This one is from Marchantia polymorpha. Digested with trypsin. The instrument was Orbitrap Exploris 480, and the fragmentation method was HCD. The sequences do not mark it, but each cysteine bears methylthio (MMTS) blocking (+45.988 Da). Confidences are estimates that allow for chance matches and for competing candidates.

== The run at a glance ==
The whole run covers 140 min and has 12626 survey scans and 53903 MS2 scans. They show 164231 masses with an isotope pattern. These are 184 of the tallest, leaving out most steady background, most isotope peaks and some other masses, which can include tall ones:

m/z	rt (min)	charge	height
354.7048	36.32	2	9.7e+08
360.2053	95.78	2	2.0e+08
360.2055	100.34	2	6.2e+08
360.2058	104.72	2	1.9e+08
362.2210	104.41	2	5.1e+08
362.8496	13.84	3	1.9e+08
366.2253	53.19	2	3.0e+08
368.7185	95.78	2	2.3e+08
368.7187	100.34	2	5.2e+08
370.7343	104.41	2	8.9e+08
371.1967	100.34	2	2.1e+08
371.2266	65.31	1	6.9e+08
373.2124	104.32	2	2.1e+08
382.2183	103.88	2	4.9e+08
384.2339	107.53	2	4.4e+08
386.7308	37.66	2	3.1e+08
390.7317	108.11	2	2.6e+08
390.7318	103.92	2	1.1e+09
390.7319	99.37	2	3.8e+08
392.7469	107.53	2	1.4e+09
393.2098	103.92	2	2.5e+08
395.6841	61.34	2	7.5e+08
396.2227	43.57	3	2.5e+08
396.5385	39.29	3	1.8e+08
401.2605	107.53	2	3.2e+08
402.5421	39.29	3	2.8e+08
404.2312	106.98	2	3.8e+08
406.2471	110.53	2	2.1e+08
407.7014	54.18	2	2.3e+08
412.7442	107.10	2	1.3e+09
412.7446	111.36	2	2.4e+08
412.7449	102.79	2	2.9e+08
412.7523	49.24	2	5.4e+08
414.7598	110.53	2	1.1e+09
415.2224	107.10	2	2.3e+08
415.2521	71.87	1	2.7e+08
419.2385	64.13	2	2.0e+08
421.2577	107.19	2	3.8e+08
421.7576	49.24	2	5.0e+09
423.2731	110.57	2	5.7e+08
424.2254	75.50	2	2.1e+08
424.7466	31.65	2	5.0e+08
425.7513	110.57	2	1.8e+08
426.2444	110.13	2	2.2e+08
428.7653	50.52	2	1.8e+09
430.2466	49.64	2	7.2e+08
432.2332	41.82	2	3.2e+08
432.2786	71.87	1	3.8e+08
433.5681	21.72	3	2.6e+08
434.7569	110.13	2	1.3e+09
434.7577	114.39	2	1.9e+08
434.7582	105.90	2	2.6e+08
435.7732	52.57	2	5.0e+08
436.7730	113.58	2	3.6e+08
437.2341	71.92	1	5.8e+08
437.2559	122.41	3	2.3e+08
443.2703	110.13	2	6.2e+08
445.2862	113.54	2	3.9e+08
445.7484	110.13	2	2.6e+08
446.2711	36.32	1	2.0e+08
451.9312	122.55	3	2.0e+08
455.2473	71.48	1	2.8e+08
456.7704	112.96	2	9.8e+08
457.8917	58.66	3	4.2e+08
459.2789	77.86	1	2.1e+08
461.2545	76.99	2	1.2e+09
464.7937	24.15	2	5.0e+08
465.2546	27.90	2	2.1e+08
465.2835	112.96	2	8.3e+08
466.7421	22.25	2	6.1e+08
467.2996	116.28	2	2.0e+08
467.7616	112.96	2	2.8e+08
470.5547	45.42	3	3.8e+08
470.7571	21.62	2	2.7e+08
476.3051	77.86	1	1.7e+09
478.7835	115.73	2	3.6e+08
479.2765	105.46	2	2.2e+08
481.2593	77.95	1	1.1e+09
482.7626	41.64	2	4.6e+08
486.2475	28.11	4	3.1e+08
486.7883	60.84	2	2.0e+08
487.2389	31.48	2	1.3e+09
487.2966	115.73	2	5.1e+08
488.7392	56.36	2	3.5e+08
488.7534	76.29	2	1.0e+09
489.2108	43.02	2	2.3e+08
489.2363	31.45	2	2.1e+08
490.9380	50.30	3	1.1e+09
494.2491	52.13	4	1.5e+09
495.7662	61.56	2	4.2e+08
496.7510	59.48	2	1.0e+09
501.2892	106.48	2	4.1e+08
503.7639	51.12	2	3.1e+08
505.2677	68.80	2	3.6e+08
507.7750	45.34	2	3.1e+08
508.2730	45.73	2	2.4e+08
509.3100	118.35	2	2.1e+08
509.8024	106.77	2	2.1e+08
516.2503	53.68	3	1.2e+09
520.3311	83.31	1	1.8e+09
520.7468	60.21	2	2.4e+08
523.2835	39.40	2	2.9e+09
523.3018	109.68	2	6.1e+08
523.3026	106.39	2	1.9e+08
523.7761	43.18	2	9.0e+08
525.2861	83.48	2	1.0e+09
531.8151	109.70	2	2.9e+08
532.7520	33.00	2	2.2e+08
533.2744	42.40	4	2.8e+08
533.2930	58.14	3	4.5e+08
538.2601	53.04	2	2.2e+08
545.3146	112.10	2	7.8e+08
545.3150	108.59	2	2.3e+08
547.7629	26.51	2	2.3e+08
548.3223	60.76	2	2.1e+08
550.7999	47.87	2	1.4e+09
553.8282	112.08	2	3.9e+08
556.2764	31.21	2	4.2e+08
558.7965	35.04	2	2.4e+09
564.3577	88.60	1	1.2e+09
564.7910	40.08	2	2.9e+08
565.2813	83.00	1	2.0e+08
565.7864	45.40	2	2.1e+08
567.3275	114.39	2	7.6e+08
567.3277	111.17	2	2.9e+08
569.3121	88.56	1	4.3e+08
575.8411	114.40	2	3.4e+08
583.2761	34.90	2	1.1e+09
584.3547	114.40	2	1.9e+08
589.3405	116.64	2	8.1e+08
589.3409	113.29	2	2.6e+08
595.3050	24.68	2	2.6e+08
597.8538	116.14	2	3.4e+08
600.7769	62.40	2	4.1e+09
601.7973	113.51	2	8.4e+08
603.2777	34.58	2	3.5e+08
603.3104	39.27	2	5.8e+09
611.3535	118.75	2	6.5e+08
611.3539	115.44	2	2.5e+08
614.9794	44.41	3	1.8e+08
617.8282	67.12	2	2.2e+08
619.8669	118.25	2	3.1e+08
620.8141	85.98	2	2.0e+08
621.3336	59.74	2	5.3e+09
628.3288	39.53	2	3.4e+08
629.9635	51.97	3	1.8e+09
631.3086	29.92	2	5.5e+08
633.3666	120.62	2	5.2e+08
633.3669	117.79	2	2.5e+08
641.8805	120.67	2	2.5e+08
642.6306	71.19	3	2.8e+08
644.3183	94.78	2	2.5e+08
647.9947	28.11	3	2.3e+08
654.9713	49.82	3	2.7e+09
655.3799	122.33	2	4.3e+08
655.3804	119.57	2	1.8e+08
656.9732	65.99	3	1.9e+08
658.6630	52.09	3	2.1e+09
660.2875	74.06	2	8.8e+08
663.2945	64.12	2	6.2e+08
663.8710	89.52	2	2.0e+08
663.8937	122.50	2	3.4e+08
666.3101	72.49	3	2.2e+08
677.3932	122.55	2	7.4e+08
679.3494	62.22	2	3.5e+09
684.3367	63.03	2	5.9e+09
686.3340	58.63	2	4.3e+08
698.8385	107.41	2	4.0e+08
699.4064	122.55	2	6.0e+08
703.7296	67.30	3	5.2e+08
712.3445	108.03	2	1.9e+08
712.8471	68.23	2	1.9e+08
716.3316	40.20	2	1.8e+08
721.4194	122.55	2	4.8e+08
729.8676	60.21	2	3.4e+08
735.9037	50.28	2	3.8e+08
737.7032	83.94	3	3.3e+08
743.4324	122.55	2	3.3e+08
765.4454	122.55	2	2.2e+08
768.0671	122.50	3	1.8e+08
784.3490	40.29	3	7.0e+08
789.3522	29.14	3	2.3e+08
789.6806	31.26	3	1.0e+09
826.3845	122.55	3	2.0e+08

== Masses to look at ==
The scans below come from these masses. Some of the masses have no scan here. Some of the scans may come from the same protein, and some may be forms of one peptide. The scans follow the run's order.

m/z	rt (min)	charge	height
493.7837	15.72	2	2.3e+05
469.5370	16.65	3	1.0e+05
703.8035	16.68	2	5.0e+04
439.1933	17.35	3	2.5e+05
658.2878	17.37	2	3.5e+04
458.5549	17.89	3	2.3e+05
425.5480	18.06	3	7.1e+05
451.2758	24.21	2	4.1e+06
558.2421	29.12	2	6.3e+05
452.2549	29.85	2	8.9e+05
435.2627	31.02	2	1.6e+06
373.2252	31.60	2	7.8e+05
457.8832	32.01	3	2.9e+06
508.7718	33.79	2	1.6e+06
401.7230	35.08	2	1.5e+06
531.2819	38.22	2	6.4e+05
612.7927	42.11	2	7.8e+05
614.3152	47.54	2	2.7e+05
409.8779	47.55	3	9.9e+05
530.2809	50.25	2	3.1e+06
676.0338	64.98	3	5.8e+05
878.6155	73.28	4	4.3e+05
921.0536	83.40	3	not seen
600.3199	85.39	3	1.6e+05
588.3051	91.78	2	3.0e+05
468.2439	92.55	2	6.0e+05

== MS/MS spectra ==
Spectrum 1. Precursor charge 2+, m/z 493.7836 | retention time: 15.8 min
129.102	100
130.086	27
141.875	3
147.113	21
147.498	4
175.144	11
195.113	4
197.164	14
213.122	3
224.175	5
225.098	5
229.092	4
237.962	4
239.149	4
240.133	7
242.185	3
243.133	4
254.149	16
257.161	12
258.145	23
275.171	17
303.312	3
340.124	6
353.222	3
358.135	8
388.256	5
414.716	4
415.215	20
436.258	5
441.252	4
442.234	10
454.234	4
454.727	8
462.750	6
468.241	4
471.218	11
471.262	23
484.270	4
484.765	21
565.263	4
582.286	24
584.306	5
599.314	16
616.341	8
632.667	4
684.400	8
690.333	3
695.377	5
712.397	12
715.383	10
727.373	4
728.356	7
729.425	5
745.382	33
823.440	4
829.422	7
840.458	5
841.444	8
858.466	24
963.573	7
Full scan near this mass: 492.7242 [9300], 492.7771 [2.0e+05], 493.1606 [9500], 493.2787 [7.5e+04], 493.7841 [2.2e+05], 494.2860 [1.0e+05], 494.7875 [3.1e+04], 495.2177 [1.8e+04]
Interpreted peaks: y1-H2O (129.102) | y1-NH3 (130.086) | y1 (147.113) | b2-H2O (224.175) | int(NN) (229.092) | b2 (242.185) | int(LE) (243.133) | y2-H2O (257.161) | y2-NH3 (258.145) | y2 (275.171) | int(ENN-H2O) (340.124) | b3-H2O (353.222) | int(ENN) (358.135) | y3 (388.256) | b4-NH3 (468.241) | int(LENN) (471.218) | b5-NH3 (582.286) | b5 (599.314) | y5 (616.341) | a6 (684.400) | b6-NH3 (695.377) | b6 (712.397) | y6-H2O (727.373) | y6-NH3 (728.356) | y6 (745.382) | b7 (840.458) | y7-NH3 (841.444) | y7 (858.466)
Putative peptide: KLENNIQK
Chance of being right: 99%
Lower-ranked matches: none found
Source protein: Uncharacterized protein (AXG93_1502s1230, A0A176WEG9)

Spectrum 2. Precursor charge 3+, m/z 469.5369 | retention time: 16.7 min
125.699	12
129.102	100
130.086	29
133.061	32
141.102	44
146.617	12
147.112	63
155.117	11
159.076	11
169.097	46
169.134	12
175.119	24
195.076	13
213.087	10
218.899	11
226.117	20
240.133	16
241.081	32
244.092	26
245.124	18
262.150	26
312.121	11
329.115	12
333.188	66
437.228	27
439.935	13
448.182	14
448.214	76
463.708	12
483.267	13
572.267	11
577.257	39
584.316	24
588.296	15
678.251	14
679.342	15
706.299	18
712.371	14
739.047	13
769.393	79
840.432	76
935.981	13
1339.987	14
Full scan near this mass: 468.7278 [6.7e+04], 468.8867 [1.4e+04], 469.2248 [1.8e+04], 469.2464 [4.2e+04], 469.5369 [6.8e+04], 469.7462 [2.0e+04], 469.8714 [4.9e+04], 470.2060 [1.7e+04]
Interpreted peaks: y1 (175.119) | b2 (244.092) | y2-NH3 (245.124) | y2 (262.150) | y3 (333.188) | y4 (448.214) | b5 (572.267) | y5 (577.257) | y6 (706.299)
Putative peptide: DQKAEEEEDASR
Chance of being right: 99%
Lower-ranked matches: none found
Source protein: DUF4110 domain-containing protein (Mp_1g22040, A0AAF6ASZ0)

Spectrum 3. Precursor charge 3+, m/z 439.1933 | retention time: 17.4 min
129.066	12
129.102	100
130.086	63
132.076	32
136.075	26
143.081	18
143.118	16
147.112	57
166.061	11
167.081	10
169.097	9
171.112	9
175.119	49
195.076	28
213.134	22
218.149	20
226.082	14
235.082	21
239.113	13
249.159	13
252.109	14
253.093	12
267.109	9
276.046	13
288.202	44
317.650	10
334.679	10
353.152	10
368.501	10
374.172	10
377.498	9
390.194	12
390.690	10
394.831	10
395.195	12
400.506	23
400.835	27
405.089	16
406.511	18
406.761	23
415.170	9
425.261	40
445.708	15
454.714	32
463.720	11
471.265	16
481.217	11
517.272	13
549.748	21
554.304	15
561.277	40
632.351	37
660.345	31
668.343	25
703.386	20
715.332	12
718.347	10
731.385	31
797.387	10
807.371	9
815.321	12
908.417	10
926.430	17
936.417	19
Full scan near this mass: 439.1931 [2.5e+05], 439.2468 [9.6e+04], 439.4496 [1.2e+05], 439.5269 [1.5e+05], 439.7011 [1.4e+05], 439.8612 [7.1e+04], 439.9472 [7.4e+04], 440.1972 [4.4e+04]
Interpreted peaks: y1 (175.119) | y3^2 (213.134) | b2-NH3 (226.082) | y2 (288.202) | y5^2 (334.679) | y6-H2O^2 (390.194) | y6-NH3^2 (390.690) | y3 (425.261) | y7-H2O^2 (454.714) | y7^2 (463.720) | y4 (554.304) | y5 (668.343) | y6 (797.387) | y7-H2O (908.417) | y7 (926.430)
Putative peptide: NQM(ox)EENEHLR
Chance of being right: 99%
Lower-ranked matches: none found
Source protein: AIR9-like A9 domain-containing protein (Mp_3g05520, A0AAF6AXQ5)

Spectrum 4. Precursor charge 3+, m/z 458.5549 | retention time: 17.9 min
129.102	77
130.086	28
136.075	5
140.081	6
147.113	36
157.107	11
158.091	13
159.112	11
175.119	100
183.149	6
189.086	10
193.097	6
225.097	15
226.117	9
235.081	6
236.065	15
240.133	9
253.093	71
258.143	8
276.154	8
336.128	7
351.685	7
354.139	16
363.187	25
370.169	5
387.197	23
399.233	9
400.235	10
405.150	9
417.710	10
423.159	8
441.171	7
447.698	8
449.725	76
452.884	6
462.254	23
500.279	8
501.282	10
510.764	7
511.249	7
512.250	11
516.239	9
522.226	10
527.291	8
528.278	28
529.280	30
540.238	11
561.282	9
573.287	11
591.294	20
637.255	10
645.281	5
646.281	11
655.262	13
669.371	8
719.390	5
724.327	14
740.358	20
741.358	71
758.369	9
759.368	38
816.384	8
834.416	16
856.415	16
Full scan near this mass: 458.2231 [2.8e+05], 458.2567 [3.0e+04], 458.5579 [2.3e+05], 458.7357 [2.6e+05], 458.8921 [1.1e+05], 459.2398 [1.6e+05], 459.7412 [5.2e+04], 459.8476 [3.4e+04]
Interpreted peaks: y1-H2O (129.102) | y1-NH3 (130.086) | y1 (147.113) | a2 (225.097) | b2-H2O (235.081) | b2 (253.093) | y2-H2O (258.143) | y2 (276.154) | b3-H2O (336.128) | y6-NH3^2 (351.685) | b3 (354.139) | y3 (363.187) | y7^2 (417.710) | b4-H2O (423.159) | b4 (441.171) | b8-H2O^2 (447.698) | prec-NH3^3 (452.884) | y4 (462.254) | y9^2 (510.764) | b5-H2O (522.226) | b5 (540.238) | y10^2 (561.282) | y5-H2O (573.287) | y5 (591.294) | b6-H2O (637.255) | b6 (655.262) | y6 (719.390) | y7 (834.416)
Putative peptide: DHTSVDKEVSEK
Chance of being right: 99%
Lower-ranked matches: none found
Source protein: DUF4110 domain-containing protein (Mp_1g22040, A0AAF6ASZ0)
Further peaks fit a co-eluting peptide: RLEEPDR/2 at m/z 457.74, with y1 (175.119) | y3 (387.197) | b3 (399.233) | y4 (516.239) | b4 (528.278) | y5 (645.281) | b6 (740.358) | y6 (758.369)

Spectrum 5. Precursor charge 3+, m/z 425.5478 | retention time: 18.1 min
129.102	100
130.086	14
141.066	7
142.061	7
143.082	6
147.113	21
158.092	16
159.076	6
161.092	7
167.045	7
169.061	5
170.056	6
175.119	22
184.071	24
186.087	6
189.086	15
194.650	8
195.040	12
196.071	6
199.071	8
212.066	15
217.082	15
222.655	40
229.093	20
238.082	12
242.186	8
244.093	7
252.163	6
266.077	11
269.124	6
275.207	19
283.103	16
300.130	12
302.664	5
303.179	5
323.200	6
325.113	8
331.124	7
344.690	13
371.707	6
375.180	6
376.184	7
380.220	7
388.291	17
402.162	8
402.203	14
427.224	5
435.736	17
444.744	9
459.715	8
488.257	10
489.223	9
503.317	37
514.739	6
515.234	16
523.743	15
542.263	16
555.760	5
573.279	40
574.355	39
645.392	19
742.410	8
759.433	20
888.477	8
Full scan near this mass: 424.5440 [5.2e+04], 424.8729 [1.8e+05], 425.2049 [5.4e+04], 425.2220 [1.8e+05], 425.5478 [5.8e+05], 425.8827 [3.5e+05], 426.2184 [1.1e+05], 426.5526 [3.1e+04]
Interpreted peaks: y1-H2O (129.102) | y1-NH3 (130.086) | y1 (147.113) | y3^2 (194.650) | b2-NH3 (212.066) | b2 (229.093) | y4^2 (252.163) | y2 (275.207) | b3-NH3 (283.103) | b3 (300.130) | y6^2 (323.200) | int(SEN) (331.124) | y7-NH3^2 (371.707) | y7^2 (380.220) | y3 (388.291) | int(NASE) (402.162) | y8-H2O^2 (435.736) | y8^2 (444.744) | y9^2 (488.257) | y4 (503.317) | b11-H2O^2 (555.760) | y5 (574.355) | y6 (645.392) | y7-NH3 (742.410) | y7 (759.433) | y8 (888.477)
Putative peptide: NNASENAADLKK
Chance of being right: 99%
Lower-ranked matches: none found
Source protein: F-ATPase gamma subunit (Mp_5g19870, A0AAF6BK76)

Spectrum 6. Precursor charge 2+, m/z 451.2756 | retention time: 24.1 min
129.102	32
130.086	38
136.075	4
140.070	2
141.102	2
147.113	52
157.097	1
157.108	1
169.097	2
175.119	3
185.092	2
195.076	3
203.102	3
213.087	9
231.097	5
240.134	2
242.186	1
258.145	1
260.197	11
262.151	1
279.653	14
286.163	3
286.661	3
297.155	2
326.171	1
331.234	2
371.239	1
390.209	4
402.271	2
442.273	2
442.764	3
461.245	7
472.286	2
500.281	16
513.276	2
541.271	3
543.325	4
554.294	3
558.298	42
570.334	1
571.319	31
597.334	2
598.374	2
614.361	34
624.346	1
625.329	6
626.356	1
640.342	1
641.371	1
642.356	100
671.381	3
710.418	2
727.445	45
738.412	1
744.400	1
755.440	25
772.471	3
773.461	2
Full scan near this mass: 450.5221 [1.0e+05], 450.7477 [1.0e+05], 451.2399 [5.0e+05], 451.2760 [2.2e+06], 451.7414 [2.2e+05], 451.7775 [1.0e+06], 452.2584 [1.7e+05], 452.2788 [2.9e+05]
Interpreted peaks: y1-H2O (129.102) | y1-NH3 (130.086) | y1 (147.113) | int(TE-CO) (203.102) | int(TE-H2O) (213.087) | int(TE) (231.097) | y2-H2O (242.186) | y2 (260.197) | b5^2 (286.163) | y3 (331.234) | b3 (371.239) | y4 (402.271) | prec-H2O^2 (442.273) | prec-NH3^2 (442.764) | a4 (472.286) | b4 (500.281) | a5 (543.325) | b5-NH3 (554.294) | b5 (571.319) | a6 (614.361) | b6-H2O (624.346) | b6-NH3 (625.329) | b6 (642.356) | a7 (727.445) | b7-NH3 (738.412) | b7 (755.440)
Putative peptide: RLTEAAIK
Chance of being right: 80%
Lower-ranked matches: RLTEAALK [15%]
Source protein: AIR9-like A9 domain-containing protein (Mp_3g05520, A0AAF6AXQ5)

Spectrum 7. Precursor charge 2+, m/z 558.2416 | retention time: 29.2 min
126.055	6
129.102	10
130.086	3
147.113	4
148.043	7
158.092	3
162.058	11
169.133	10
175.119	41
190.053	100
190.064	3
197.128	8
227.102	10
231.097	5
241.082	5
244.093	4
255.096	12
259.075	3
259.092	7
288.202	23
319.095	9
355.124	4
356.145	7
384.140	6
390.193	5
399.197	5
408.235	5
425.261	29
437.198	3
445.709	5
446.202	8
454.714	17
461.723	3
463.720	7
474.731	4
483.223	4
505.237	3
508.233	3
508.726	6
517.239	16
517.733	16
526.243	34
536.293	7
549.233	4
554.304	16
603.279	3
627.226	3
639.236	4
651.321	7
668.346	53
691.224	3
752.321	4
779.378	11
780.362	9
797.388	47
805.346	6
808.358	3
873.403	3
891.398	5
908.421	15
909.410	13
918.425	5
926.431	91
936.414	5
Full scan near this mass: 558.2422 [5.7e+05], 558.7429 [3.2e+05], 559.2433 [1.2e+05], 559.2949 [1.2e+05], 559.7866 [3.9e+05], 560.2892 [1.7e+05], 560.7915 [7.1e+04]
Against scan 3, the neutral mass is about 200.09 Da lighter. The peaks in common include scan 3's y1, y2, y3, y4, y5, y6, y7 and y7^2.
Interpreted peaks: y1-NH3 (158.092) | a1 (162.058) | y1 (175.119) | b1 (190.053) | int(EE-CO) (231.097) | int(EE-H2O) (241.082) | int(EN) (244.093) | b2-CH4SO (255.096) | int(EE) (259.092) | y2 (288.202) | b2 (319.095) | b3-CH4SO (384.140) | y6-H2O^2 (390.193) | y6^2 (399.197) | y3-NH3 (408.235) | y3 (425.261) | y7-H2O^2 (454.714) | y7^2 (463.720) | prec-CH4SO^2 (526.243) | y4-H2O (536.293) | prec-H2O^2 (549.233) | y4 (554.304) | b5-CH4SO (627.226) | y5-NH3 (651.321) | y5 (668.346) | b5 (691.224) | y6-H2O (779.378) | y6-NH3 (780.362) | y6 (797.388) | y7-H2O (908.421) | y7-NH3 (909.410) | y7 (926.431)
Putative peptide: (ac)-M(ox)EENEHLR
Chance of being right: 99%
Lower-ranked matches: none found
Source protein: AIR9-like A9 domain-containing protein (Mp_3g05520, A0AAF6AXQ5)

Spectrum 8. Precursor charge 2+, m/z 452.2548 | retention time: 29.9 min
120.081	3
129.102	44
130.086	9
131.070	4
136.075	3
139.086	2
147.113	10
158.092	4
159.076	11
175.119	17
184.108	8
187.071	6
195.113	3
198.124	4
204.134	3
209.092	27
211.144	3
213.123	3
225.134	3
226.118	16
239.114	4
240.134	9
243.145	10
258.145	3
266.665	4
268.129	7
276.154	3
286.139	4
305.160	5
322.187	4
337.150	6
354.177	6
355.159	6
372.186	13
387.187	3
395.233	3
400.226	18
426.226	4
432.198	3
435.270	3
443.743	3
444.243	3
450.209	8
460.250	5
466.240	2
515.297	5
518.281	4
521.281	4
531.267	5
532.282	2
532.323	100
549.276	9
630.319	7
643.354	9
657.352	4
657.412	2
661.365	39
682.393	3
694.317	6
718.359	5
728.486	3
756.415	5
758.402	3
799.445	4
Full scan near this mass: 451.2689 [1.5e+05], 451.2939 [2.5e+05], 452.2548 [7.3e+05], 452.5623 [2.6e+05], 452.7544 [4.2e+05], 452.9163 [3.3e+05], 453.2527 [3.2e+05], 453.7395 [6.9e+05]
Interpreted peaks: imm F (120.081) | y1-NH3 (158.092) | y1 (175.119) | int(PL) (211.144) | b2-H2O (225.134) | b2-NH3 (226.118) | int(KE-H2O) (240.134) | b2 (243.145) | int(KE) (258.145) | y4^2 (266.665) | y2-NH3 (305.160) | y2 (322.187) | b3-H2O (354.177) | b3-NH3 (355.159) | b3 (372.186) | y6^2 (395.233) | y3 (435.270) | prec-NH3^2 (443.743) | prec-NH3^2 iso1 (444.243) | y4-NH3 (515.297) | y4 (532.323) | y5-H2O (643.354) | y5 (661.365)
Putative peptide: NKEPLFR
Chance of being right: 99%
Lower-ranked matches: none found
Source protein: AIR9-like A9 domain-containing protein (Mp_3g05520, A0AAF6AXQ5)
Further peaks fit a co-eluting peptide: HTGPGVLSM(ox)ANAGK/3 at m/z 452.56, with y1 (147.113) | y2 (204.134) | b2 (239.114) | b5 (450.209) | y5 (460.250) | b6 (549.276) | y7 (694.317)

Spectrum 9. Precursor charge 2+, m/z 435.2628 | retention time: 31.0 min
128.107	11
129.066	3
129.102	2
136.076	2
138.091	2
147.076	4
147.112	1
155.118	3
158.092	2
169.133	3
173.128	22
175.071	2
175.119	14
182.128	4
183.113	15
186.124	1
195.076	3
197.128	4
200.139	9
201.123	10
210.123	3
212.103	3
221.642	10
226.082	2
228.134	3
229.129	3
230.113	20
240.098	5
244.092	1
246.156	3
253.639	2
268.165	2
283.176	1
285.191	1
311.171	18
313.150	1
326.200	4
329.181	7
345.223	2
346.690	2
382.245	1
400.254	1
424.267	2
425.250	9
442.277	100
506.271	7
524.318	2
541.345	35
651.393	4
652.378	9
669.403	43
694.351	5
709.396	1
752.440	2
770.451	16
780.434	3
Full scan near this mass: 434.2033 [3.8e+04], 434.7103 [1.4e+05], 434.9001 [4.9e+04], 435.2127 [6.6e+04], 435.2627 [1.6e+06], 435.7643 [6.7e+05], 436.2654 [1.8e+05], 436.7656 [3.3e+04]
Interpreted peaks: y1-NH3 (158.092) | int(VP-CO) (169.133) | a2 (173.128) | y1 (175.119) | b2-H2O (183.113) | int(VP) (197.128) | int(QV-CO) (200.139) | b2 (201.123) | int(TQ-H2O) (212.103) | y4^2 (221.642) | int(QV) (228.134) | y2-NH3 (229.129) | int(TQ) (230.113) | y2 (246.156) | int(PVA) (268.165) | b3-H2O (311.171) | b3 (329.181) | y3 (345.223) | y4-H2O (424.267) | y4-NH3 (425.250) | y4 (442.277) | y5-NH3 (524.318) | y5 (541.345) | y6-NH3 (652.378) | y6 (669.403) | y7-H2O (752.440) | y7 (770.451)
Putative peptide: VTQVPVAR
Chance of being right: 99%
Lower-ranked matches: none found
Source protein: Gelsolin-like domain-containing protein (Mp_7g09750, A0AAF6BXV9)

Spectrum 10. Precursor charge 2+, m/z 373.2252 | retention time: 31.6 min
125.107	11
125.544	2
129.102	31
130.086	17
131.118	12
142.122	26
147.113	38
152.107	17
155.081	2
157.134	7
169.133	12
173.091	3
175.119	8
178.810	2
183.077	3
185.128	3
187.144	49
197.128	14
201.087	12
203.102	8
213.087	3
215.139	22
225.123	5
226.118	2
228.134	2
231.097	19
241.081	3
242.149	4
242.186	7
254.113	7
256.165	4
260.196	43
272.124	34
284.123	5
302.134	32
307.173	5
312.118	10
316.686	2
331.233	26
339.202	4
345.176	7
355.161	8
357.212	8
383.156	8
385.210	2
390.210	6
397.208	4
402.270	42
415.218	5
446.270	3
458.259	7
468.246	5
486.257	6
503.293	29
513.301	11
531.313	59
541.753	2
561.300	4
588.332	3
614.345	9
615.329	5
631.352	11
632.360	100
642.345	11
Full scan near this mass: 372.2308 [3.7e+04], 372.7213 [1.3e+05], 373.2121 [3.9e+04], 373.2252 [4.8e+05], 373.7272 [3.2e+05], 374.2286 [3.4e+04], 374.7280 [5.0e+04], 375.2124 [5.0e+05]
Interpreted peaks: y1-H2O (129.102) | y1-NH3 (130.086) | y1 (147.113) | int(AI-CO) (157.134) | int(EA-CO) (173.091) | int(EA-H2O) (183.077) | int(AI) (185.128) | a2 (187.144) | b2-H2O (197.128) | int(EA) (201.087) | int(TE-CO) (203.102) | int(TE-H2O) (213.087) | b2 (215.139) | int(TE) (231.097) | y2-H2O (242.186) | int(EAA-H2O) (254.113) | int(AAI) (256.165) | y2 (260.196) | int(EAA) (272.124) | int(TEA-H2O) (284.123) | int(TEA) (302.134) | y6^2 (316.686) | y3 (331.233) | int(EAAI) (385.210) | b4-H2O (397.208) | y4 (402.270) | b4 (415.218) | a5 (458.259) | b5-H2O (468.246) | b5 (486.257) | y5-H2O (513.301) | y5 (531.313) | y6-H2O (614.345) | y6-NH3 (615.329) | y6 (632.360)
Putative peptide: LTEAAIK
Chance of being right: 80%
Lower-ranked matches: LTEAALK [15%]
Source protein: AIR9-like A9 domain-containing protein (Mp_3g05520, A0AAF6AXQ5)

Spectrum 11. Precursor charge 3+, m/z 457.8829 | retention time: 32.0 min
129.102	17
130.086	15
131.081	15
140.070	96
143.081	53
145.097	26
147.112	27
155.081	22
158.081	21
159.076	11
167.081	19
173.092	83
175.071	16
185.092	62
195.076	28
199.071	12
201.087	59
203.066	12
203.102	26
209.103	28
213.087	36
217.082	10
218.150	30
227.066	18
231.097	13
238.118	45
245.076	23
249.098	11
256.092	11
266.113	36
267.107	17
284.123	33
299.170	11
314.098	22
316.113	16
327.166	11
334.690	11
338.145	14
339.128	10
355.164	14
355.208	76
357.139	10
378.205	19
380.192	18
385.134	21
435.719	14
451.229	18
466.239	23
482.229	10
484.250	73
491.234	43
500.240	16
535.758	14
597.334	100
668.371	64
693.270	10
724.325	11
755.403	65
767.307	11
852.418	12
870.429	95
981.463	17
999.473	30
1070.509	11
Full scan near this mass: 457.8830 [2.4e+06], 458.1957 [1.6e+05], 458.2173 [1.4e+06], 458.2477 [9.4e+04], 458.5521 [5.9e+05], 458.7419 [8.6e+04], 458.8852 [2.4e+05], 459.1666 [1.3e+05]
Interpreted peaks: y1-H2O (129.102) | y1-NH3 (130.086) | int(SA-CO) (131.081) | int(AA) (143.081) | int(TA-CO) (145.097) | y1 (147.112) | int(TA-H2O) (155.081) | int(SA) (159.076) | int(TA) (173.092) | int(DS-CO) (175.071) | int(AE) (201.087) | int(DS) (203.066) | a2 (203.102) | int(HA) (209.103) | b2-H2O (213.087) | int(ED-CO) (217.082) | y2 (218.150) | int(ED-H2O) (227.066) | b2 (231.097) | int(ED) (245.076) | int(EH-H2O) (249.098) | int(EH) (267.107) | b3-H2O (284.123) | y5^2 (299.170) | int(AED) (316.113) | y6^2 (334.690) | int(EHA) (338.145) | b4-H2O (355.164) | y3 (355.208) | y7^2 (378.205) | int(LEH) (380.192) | y8^2 (435.719) | int(ALEH) (451.229) | y4-H2O (466.239) | y4 (484.250) | y9-H2O^2 (491.234) | y9^2 (500.240) | y10^2 (535.758) | y5 (597.334) | y6 (668.371) | y7 (755.403) | y8-H2O (852.418) | y8 (870.429) | y9-H2O (981.463) | y9 (999.473) | y10 (1070.509)
Putative peptide: ETAAEDSALEHAK
Chance of being right: 99%
Lower-ranked matches: none found
Source protein: Uncharacterized protein (MARPO_0083s0092, A0A2R6WJV3)

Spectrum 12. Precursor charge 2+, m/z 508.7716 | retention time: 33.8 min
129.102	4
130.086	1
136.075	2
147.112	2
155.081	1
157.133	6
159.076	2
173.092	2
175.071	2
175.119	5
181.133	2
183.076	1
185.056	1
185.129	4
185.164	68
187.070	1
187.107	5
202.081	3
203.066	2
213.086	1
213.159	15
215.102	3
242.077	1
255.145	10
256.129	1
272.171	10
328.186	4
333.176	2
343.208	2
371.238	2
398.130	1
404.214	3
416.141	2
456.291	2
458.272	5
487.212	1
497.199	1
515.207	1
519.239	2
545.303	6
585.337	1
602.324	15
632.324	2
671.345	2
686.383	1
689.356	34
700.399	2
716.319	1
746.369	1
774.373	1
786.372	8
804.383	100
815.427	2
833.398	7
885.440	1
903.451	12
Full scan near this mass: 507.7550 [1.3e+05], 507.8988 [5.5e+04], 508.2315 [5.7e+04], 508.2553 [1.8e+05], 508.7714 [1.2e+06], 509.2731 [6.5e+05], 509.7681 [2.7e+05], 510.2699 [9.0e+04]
Interpreted peaks: int(SS) (175.071) | y1 (175.119) | int(DS-H2O) (185.056) | a2 (185.164) | int(SV) (187.107) | int(DS) (203.066) | b2 (213.159) | int(VD) (215.102) | y2-NH3 (255.145) | y2 (272.171) | b3 (328.186) | y3 (371.238) | y4 (458.272) | y5 (545.303) | y6 (602.324) | y7-H2O (671.345) | y7 (689.356) | y8-H2O (786.372) | y8 (804.383) | y9-H2O (885.440) | y9 (903.451)
Putative peptide: LVDSGSSVPR
Chance of being right: 99%
Lower-ranked matches: none found
Source protein: Uncharacterized protein (AXG93_2278s1020, A0A176WGK7)
Further peaks fit a co-eluting peptide: IASNLDAADK/2 at m/z 509.26, with y1 (147.112) | b2 (185.129) | y3 (333.176) | y4 (404.214) | y5 (519.239) | y6 (632.324) | y7 (746.369) | y8 (833.398)

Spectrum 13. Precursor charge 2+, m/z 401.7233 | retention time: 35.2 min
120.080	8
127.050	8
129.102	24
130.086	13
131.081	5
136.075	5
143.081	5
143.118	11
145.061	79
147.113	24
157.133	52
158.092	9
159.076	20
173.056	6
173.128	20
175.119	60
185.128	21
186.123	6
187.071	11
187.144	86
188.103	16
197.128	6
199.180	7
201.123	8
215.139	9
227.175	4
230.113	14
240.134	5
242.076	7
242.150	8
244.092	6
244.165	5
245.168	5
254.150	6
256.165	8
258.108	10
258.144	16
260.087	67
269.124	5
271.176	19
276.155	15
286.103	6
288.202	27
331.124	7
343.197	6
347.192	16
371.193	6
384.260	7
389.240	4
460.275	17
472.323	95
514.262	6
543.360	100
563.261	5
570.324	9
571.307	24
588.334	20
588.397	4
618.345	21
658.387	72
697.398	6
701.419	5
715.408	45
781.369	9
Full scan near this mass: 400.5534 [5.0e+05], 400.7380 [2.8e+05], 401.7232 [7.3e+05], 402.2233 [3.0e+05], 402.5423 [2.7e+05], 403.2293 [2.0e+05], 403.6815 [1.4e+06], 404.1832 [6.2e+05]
Interpreted peaks: b2-H2O (127.050) | int(AA) (143.081) | b2 (145.061) | int(AL-CO) (157.133) | y1-NH3 (158.092) | int(DA-CO) (159.076) | int(GD) (173.056) | y1 (175.119) | int(AL) (185.128) | int(DA) (187.071) | int(LI-CO) (199.180) | int(LI) (227.175) | b3-H2O (242.076) | int(GDA) (244.092) | int(AAL) (256.165) | int(DAA) (258.108) | b3 (260.087) | y2-NH3 (271.176) | y2 (288.202) | b4 (331.124) | int(DAAL) (371.193) | y3-NH3 (384.260) | y4 (472.323) | y5 (543.360) | y6 (658.387) | y7-H2O (697.398) | y7 (715.408)
Putative peptide: SGDAALIR
Chance of being right: 99%
Lower-ranked matches: none found
Source protein: Uncharacterized protein (AXG93_2278s1020, A0A176WGK7)

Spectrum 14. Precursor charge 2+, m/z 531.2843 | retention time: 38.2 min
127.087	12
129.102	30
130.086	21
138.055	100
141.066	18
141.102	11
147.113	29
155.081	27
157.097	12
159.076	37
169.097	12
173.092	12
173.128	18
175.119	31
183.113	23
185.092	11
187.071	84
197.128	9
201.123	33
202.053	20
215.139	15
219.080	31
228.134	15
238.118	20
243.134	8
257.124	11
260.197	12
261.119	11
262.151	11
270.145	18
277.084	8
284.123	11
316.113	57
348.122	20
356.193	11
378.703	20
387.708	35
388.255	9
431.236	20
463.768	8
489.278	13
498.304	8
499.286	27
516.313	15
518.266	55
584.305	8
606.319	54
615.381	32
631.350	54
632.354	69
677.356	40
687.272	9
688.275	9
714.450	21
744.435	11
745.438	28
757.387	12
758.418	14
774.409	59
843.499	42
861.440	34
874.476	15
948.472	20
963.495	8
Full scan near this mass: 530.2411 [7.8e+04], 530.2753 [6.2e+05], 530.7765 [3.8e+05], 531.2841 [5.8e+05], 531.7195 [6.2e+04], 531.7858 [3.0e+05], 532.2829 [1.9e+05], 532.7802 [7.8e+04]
Interpreted peaks: y1-H2O (129.102) | y1-NH3 (130.086) | y1 (147.113) | b2-CH4SO (155.081) | b2 (219.080) | y2 (260.197) | b3-CH4SO (284.123) | b3 (348.122) | y3 (388.255) | y4-H2O (498.304) | y4-NH3 (499.286) | y4 (516.313) | y5 (615.381) | y6 (714.450) | y7 (843.499)
Putative peptide: AM(ox)EVVQQLK
Chance of being right: 99%
Lower-ranked matches: none found
Source protein: Gelsolin-like domain-containing protein (Mp_7g09750, A0AAF6BXV9)

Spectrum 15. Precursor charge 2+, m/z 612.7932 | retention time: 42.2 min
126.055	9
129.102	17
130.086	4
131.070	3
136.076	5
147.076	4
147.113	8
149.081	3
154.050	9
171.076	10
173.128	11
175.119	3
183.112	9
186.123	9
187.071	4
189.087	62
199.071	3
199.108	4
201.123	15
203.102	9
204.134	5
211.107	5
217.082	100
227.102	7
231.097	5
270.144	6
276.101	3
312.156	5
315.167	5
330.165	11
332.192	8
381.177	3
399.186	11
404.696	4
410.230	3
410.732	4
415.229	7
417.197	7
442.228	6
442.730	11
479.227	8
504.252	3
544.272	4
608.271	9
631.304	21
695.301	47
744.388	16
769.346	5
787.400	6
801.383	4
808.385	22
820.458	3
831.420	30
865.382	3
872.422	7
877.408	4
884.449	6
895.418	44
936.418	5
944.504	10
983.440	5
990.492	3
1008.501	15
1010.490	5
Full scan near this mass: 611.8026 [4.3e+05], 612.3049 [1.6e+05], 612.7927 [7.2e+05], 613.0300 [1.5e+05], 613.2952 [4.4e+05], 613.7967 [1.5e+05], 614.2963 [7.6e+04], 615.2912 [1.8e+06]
Interpreted peaks: y1-H2O (129.102) | y1-NH3 (130.086) | y1 (147.113) | int(LS-CO) (173.128) | int(LS-H2O) (183.112) | y2-H2O (186.123) | a2 (189.087) | b2-H2O (199.071) | int(LS) (201.123) | y2 (204.134) | b2 (217.082) | int(M(ox)Q) (276.101) | b3-H2O (312.156) | y3-NH3 (315.167) | b3 (330.165) | y3 (332.192) | b4-H2O (399.186) | y7^2 (404.696) | y4-CH4SO (415.229) | b4 (417.197) | y4 (479.227) | y5-CH4SO (544.272) | y5 (608.271) | y6-CH4SO (631.304) | y6 (695.301) | y7-CH4SO (744.388) | y7 (808.385) | y8-CH4SO (831.420) | y8-H2O (877.408) | y8 (895.418) | y9-CH4SO (944.504) | y9-H2O (990.492) | y9 (1008.501)
Putative peptide: SELSLSEM(ox)QGK
Chance of being right: 99%
Lower-ranked matches: none found
Source protein: AIR9-like A9 domain-containing protein (Mp_3g05520, A0AAF6AXQ5)

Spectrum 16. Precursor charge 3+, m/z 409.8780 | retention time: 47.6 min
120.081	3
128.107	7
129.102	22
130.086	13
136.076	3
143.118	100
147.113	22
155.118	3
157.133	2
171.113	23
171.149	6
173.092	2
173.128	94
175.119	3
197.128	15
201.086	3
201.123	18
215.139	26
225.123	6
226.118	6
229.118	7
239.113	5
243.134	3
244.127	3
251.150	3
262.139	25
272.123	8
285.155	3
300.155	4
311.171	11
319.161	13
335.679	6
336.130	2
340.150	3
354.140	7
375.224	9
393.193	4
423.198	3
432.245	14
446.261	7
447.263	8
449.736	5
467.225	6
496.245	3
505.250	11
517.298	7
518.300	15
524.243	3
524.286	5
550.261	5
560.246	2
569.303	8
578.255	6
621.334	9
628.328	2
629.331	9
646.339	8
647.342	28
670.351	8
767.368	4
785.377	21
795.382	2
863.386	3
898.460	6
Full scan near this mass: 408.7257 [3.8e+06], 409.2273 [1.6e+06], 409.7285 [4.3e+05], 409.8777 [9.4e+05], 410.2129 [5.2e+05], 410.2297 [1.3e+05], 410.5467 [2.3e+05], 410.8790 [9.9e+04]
Interpreted peaks: y1-H2O (129.102) | y1-NH3 (130.086) | y1 (147.113) | a2 (173.128) | b2 (201.123) | y2-H2O (244.127) | y2 (262.139) | y5^2 (285.155) | y3 (319.161) | y6^2 (335.679) | int(DTH-H2O) (336.130) | int(DTH) (354.140) | y7^2 (393.193) | int(HLGD) (423.198) | y4 (432.245) | y8^2 (449.736) | int(LDTH) (467.225) | y9-H2O^2 (505.250) | y5 (569.303) | y6 (670.351) | y7-H2O (767.368) | y7 (785.377) | y8 (898.460)
Putative peptide: TVELDTHLGDK
Chance of being right: 99%
Lower-ranked matches: none found
Source protein: Gelsolin-like domain-containing protein (Mp_7g09750, A0AAF6BXV9)
Further peaks fit a co-eluting peptide: GLEAALDK/2 at m/z 408.73, with b2 (171.113) | b3 (300.155) | y3 (375.224) | y4 (446.261) | y5 (517.298) | y6 (646.339)

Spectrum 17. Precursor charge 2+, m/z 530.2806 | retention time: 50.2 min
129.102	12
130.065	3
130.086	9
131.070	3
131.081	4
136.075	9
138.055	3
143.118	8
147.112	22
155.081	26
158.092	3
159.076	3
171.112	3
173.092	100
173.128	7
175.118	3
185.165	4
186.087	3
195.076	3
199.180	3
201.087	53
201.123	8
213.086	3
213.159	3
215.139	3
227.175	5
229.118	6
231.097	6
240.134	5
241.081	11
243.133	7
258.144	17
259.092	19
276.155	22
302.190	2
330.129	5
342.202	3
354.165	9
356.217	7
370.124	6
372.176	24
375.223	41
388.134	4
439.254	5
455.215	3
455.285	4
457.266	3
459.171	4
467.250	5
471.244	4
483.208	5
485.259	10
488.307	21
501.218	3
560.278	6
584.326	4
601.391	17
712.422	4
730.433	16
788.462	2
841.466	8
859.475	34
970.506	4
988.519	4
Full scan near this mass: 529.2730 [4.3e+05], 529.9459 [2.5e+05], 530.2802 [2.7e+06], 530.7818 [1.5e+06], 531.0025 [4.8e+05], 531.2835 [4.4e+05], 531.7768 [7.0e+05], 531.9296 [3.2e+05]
Interpreted peaks: y1-H2O (129.102) | y1-NH3 (130.086) | y1 (147.112) | a2 (173.092) | int(IV-CO) (185.165) | int(LI-CO) (199.180) | b2 (201.087) | int(VE-CO) (201.123) | int(IV) (213.159) | int(EL-CO) (215.139) | int(LI) (227.175) | int(VE) (229.118) | int(EE-CO) (231.097) | int(EE-H2O) (241.081) | int(EL) (243.133) | y2-H2O (258.144) | int(EE) (259.092) | y2 (276.155) | b3 (330.129) | int(IVE) (342.202) | int(EEL-H2O) (354.165) | int(ELI) (356.217) | int(EEE-H2O) (370.124) | int(EEL) (372.176) | y3 (375.223) | int(EEE) (388.134) | int(ELIV) (455.285) | b4 (459.171) | int(EELI) (485.259) | y4 (488.307) | int(EEEL) (501.218) | y5 (601.391) | y6-H2O (712.422) | y6 (730.433) | y7-H2O (841.466) | y7 (859.475) | y8-H2O (970.506) | y8 (988.519)
Putative peptide: AEEELIVEK
Chance of being right: 99%
Lower-ranked matches: none found
Source protein: CCHC-type domain-containing protein (AXG93_154s1990, A0A176VII6)

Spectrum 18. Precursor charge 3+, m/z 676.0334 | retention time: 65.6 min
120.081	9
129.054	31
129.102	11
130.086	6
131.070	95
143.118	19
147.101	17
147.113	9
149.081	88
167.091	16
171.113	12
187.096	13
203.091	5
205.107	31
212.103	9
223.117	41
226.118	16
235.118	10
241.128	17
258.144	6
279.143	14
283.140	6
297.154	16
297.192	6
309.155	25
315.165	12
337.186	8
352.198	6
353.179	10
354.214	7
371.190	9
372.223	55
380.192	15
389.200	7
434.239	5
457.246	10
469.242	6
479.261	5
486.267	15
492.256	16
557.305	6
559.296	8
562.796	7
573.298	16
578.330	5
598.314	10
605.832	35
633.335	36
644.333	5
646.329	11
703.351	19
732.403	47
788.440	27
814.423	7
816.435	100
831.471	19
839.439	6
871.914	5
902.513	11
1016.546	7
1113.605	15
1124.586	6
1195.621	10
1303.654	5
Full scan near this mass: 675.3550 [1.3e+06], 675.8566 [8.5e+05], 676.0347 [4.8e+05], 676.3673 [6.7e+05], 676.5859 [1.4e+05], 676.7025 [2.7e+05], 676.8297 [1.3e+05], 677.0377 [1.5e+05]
Interpreted peaks: none
Putative peptide: not identified

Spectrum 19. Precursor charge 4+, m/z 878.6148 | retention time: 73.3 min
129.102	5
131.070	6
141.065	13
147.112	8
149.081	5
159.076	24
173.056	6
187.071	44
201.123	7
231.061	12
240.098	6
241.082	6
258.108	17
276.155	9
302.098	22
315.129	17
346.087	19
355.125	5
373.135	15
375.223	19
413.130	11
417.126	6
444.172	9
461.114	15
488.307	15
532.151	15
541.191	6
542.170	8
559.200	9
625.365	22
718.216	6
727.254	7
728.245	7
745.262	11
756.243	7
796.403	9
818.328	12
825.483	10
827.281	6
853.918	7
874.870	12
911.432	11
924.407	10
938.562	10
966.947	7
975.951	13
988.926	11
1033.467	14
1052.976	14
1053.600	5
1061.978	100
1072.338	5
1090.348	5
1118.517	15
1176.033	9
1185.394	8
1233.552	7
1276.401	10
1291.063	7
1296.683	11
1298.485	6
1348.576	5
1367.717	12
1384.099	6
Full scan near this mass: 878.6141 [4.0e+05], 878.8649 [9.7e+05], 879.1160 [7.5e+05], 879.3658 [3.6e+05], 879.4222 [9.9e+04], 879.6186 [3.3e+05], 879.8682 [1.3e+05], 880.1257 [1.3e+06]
Interpreted peaks: y1-H2O (129.102) | y1 (147.112) | a2 (159.076) | int(DG) (173.056) | b2 (187.071) | int(LS) (201.123) | int(DD) (231.061) | int(EQ-H2O) (240.098) | int(EQ) (258.108) | y2 (276.155) | int(EDG) (302.098) | b3 (315.129) | int(DDD) (346.087) | int(QED-H2O) (355.125) | int(QED) (373.135) | y3 (375.223) | int(ADDD) (417.126) | b4 (444.172) | int(DDDD) (461.114) | y4 (488.307) | b5-H2O (541.191) | b5-NH3 (542.170) | b5 (559.200) | y5 (625.365) | b7-H2O (727.254) | b7-NH3 (728.245) | b7 (745.262) | y14^2 (796.403) | y7 (825.483) | y15^2 (853.918) | y16^2 (911.432) | y8 (938.562) | y17-H2O^2 (966.947) | y17^2 (975.951) | y18^2 (1033.467) | y19-H2O^2 (1052.976) | y9 (1053.600) | y19^2 (1061.978) | y20^2 (1118.517) | y21^2 (1176.033) | y22^2 (1233.552) | b12 (1276.401) | y23^2 (1291.063) | y11 (1296.683) | y24^2 (1348.576) | y12 (1367.717) | y25^2 (1384.099)
Putative peptide: GEQEDGEADDDDIGDEDDSHANEDLSLHIVEK
Chance of being right: 99%
Lower-ranked matches: none found
Source protein: CCHC-type domain-containing protein (AXG93_154s1990, A0A176VII6)

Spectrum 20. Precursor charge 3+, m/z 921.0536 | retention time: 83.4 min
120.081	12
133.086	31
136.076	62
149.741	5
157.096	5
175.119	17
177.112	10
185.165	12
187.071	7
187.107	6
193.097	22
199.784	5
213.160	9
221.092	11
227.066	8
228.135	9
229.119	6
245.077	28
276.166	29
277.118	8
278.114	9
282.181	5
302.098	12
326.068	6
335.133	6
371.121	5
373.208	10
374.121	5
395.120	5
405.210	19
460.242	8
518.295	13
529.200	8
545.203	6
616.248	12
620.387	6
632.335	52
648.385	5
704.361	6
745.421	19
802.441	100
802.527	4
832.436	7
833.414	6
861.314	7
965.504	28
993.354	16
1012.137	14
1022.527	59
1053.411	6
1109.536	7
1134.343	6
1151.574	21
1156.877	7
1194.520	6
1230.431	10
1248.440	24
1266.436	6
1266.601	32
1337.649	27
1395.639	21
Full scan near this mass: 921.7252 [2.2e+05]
Interpreted peaks: imm Y (136.076) | y1 (175.119) | int(AD) (187.071) | int(SV) (187.107) | a2 (193.097) | b2 (221.092) | int(DE-H2O) (227.066) | int(LN) (228.135) | int(VE) (229.119) | int(DE) (245.077) | y2 (276.166) | b3 (278.114) | int(DEG) (302.098) | b4 (335.133) | int(EDE) (374.121) | y3 (405.210) | y4 (518.295) | b9-H2O (616.248) | y5 (632.335) | y6 (745.421) | y7 (802.441) | y8 (965.504) | b12 (993.354) | y9 (1022.527) | y10 (1151.574) | b15-H2O (1248.440) | y11 (1266.601) | y12 (1395.639)
Putative peptide: GYGGGGGGADEDEGSVEDEGYGLNLETR at M+1
Chance of being right: 99%
Lower-ranked matches: none found
Source protein: CCHC-type domain-containing protein (AXG93_154s1990, A0A176VII6)

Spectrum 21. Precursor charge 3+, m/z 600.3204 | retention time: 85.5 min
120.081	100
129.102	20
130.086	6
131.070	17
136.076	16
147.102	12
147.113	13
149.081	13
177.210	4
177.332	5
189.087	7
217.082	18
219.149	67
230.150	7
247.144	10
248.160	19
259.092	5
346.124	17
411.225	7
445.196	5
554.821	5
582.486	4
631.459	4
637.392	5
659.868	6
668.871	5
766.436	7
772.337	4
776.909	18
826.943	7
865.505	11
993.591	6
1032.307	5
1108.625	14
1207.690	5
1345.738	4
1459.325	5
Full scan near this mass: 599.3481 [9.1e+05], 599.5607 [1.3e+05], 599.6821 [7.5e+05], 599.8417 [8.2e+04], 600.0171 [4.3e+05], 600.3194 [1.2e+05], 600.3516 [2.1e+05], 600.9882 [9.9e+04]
Interpreted peaks: imm F (120.081) | y1-H2O (129.102) | y1-NH3 (130.086) | imm Y (136.076) | y1 (147.113) | int(SE-CO) (189.087) | int(SE) (217.082) | a2 (219.149) | y2-H2O (230.150) | b2 (247.144) | y2 (248.160) | int(EE) (259.092) | int(SEE) (346.124) | y3 (411.225) | int(VSEE) (445.196) | y9^2 (554.821) | y5 (637.392) | y11-H2O^2 (659.868) | y11^2 (668.871) | y6 (766.436) | y13^2 (776.909) | y7 (865.505) | y8 (993.591) | y9 (1108.625) | y10 (1207.690)
Putative peptide: FVSEEVDKVELLYTK
Chance of being right: 99%
Lower-ranked matches: none found
Source protein: F-ATPase gamma subunit (Mp_5g19870, A0AAF6BK76)

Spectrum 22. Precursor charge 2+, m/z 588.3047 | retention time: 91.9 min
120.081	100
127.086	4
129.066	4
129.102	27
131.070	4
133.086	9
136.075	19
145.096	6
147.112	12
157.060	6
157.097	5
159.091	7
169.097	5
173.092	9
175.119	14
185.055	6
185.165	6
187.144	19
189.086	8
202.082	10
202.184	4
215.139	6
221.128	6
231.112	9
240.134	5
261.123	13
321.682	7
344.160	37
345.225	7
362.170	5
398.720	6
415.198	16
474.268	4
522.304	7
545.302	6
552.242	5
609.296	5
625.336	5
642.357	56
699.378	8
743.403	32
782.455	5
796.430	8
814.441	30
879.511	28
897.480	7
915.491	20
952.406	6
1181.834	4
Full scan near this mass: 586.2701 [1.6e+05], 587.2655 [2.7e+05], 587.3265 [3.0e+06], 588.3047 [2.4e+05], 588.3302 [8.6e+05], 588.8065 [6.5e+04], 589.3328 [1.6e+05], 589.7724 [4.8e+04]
Interpreted peaks: imm F (120.081) | int(TA-CO) (145.096) | int(PA) (169.097) | int(TA) (173.092) | y1 (175.119) | b2 (261.123) | y6^2 (321.682) | b3-H2O (344.160) | y3 (345.225) | b3 (362.170) | y8-H2O^2 (398.720) | b4-H2O (415.198) | y4 (474.268) | y5 (545.302) | y6-NH3 (625.336) | y6 (642.357) | y7 (743.403) | y8-H2O (796.430) | y8 (814.441) | y9-H2O (897.480) | y9 (915.491)
Putative peptide: (ac)-AFTATPAELGR
Chance of being right: 99%
Lower-ranked matches: none found
Source protein: AIR9-like A9 domain-containing protein (Mp_3g05520, A0AAF6AXQ5)

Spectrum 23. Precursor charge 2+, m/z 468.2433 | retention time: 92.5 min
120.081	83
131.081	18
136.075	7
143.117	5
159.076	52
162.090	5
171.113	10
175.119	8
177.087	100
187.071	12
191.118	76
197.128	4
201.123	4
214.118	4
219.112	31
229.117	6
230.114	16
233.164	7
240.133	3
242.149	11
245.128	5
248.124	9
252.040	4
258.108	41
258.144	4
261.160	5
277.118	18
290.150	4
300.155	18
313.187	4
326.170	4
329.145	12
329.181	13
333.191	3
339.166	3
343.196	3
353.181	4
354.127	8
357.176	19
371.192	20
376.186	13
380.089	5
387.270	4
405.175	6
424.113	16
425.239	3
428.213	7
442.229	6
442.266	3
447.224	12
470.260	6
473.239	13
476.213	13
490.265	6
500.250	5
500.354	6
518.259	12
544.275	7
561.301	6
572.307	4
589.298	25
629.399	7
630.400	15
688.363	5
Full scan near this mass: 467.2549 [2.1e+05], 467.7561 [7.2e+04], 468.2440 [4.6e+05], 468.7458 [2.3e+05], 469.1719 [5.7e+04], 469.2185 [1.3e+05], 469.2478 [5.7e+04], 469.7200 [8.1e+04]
Interpreted peaks: imm F (120.081) | int(AV-CO) (143.117) | y2-H2O (159.076) | int(AV) (171.113) | y2 (177.087) | int(DA) (187.071) | a2 (191.118) | int(LD-CO) (201.123) | b2 (219.112) | int(LD) (229.117) | y3-H2O (230.114) | int(FL-CO) (233.164) | int(VAS-H2O) (240.133) | int(AAV) (242.149) | y3 (248.124) | int(DAA) (258.108) | int(VAS) (258.144) | int(FL) (261.160) | int(LDA) (300.155) | int(AAVA) (313.187) | y4-H2O (329.181) | int(DAAV) (357.176) | int(LDAA) (371.192) | int(FLD) (376.186) | b4 (447.224) | a5 (490.265) | b5-H2O (500.250) | b5 (518.259) | a6 (561.301) | b6 (589.298) | b7 (688.363)
Putative peptide: AFLDAAVASA
Chance of being right: 85%
Lower-ranked matches: something else [15%]
Source protein: Uncharacterized protein (AXG93_2278s1020, A0A176WGK7)

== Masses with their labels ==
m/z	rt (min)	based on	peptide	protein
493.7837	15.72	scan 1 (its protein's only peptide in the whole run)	KLENNIQK	Uncharacterized protein (A0A176WEG9) (rests on one peptide)
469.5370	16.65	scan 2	DQKAEEEEDASR	DUF4110 domain-containing protein (A0AAF6ASZ0)
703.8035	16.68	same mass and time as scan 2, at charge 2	DQKAEEEEDASR	DUF4110 domain-containing protein (A0AAF6ASZ0)
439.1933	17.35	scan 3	NQM(ox)EENEHLR	AIR9-like A9 domain-containing protein (A0AAF6AXQ5)
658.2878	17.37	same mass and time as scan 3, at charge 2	NQM(ox)EENEHLR	AIR9-like A9 domain-containing protein (A0AAF6AXQ5)
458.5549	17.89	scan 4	DHTSVDKEVSEK	DUF4110 domain-containing protein (A0AAF6ASZ0)
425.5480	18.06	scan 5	NNASENAADLKK	F-ATPase gamma subunit (A0AAF6BK76)
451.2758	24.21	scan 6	RLTEAAIK (I or L uncertain)	AIR9-like A9 domain-containing protein (A0AAF6AXQ5)
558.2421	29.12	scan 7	(ac)-M(ox)EENEHLR	AIR9-like A9 domain-containing protein (A0AAF6AXQ5)
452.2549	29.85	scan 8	NKEPLFR	AIR9-like A9 domain-containing protein (A0AAF6AXQ5)
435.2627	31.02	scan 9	VTQVPVAR	Gelsolin-like domain-containing protein (A0AAF6BXV9)
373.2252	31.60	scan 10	LTEAAIK (I or L uncertain)	AIR9-like A9 domain-containing protein (A0AAF6AXQ5)
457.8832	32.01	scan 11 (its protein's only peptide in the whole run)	ETAAEDSALEHAK	Uncharacterized protein (A0A2R6WJV3) (rests on one peptide)
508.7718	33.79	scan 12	LVDSGSSVPR	Uncharacterized protein (A0A176WGK7)
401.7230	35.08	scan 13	SGDAALIR	Uncharacterized protein (A0A176WGK7)
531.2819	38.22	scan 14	AM(ox)EVVQQLK	Gelsolin-like domain-containing protein (A0AAF6BXV9)
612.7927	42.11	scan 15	SELSLSEM(ox)QGK	AIR9-like A9 domain-containing protein (A0AAF6AXQ5)
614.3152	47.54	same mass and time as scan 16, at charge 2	TVELDTHLGDK	Gelsolin-like domain-containing protein (A0AAF6BXV9)
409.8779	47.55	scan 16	TVELDTHLGDK	Gelsolin-like domain-containing protein (A0AAF6BXV9)
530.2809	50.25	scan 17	AEEELIVEK	CCHC-type domain-containing protein (A0A176VII6)
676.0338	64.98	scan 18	unknown	-
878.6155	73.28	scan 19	GEQEDGEADDDDIGDEDDSHANEDLSLHIVEK	CCHC-type domain-containing protein (A0A176VII6)
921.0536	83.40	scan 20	GYGGGGGGADEDEGSVEDEGYGLNLETR at M+1	CCHC-type domain-containing protein (A0A176VII6)
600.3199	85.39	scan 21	FVSEEVDKVELLYTK	F-ATPase gamma subunit (A0AAF6BK76)
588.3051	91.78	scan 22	(ac)-AFTATPAELGR	AIR9-like A9 domain-containing protein (A0AAF6AXQ5)
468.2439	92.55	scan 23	AFLDAAVASA	Uncharacterized protein (A0A176WGK7)

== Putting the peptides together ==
- Scans 2 and 4: 2 peptides of DUF4110 domain-containing protein (Mp_1g22040, A0AAF6ASZ0). These scans cover residues 257-268 and 624-635 of its 652 residues.
- Scans 3, 6, 7, 8, 10, 15 and 22: 7 peptides of AIR9-like A9 domain-containing protein (Mp_3g05520, A0AAF6AXQ5). These scans cover residues 2-12, 102-111, 319-326 and 426-443 of its 815 residues.
- Scans 5 and 21: 2 peptides of F-ATPase gamma subunit (Mp_5g19870, A0AAF6BK76). These scans cover residues 222-236 and 344-355 of its 384 residues.
- Scans 9, 14 and 16: 3 peptides of Gelsolin-like domain-containing protein (Mp_7g09750, A0AAF6BXV9). These scans cover residues 82-92, 150-157 and 190-198 of its 343 residues.
- Scans 12, 13 and 23: 3 peptides of Uncharacterized protein (AXG93_2278s1020, A0A176WGK7). These scans cover residues 58-75 and 578-587 of its 587 residues.
- Scans 17, 19 and 20: 3 peptides of CCHC-type domain-containing protein (AXG93_154s1990, A0A176VII6). These scans cover residues 34-61, 69-100 and 123-131 of its 544 residues.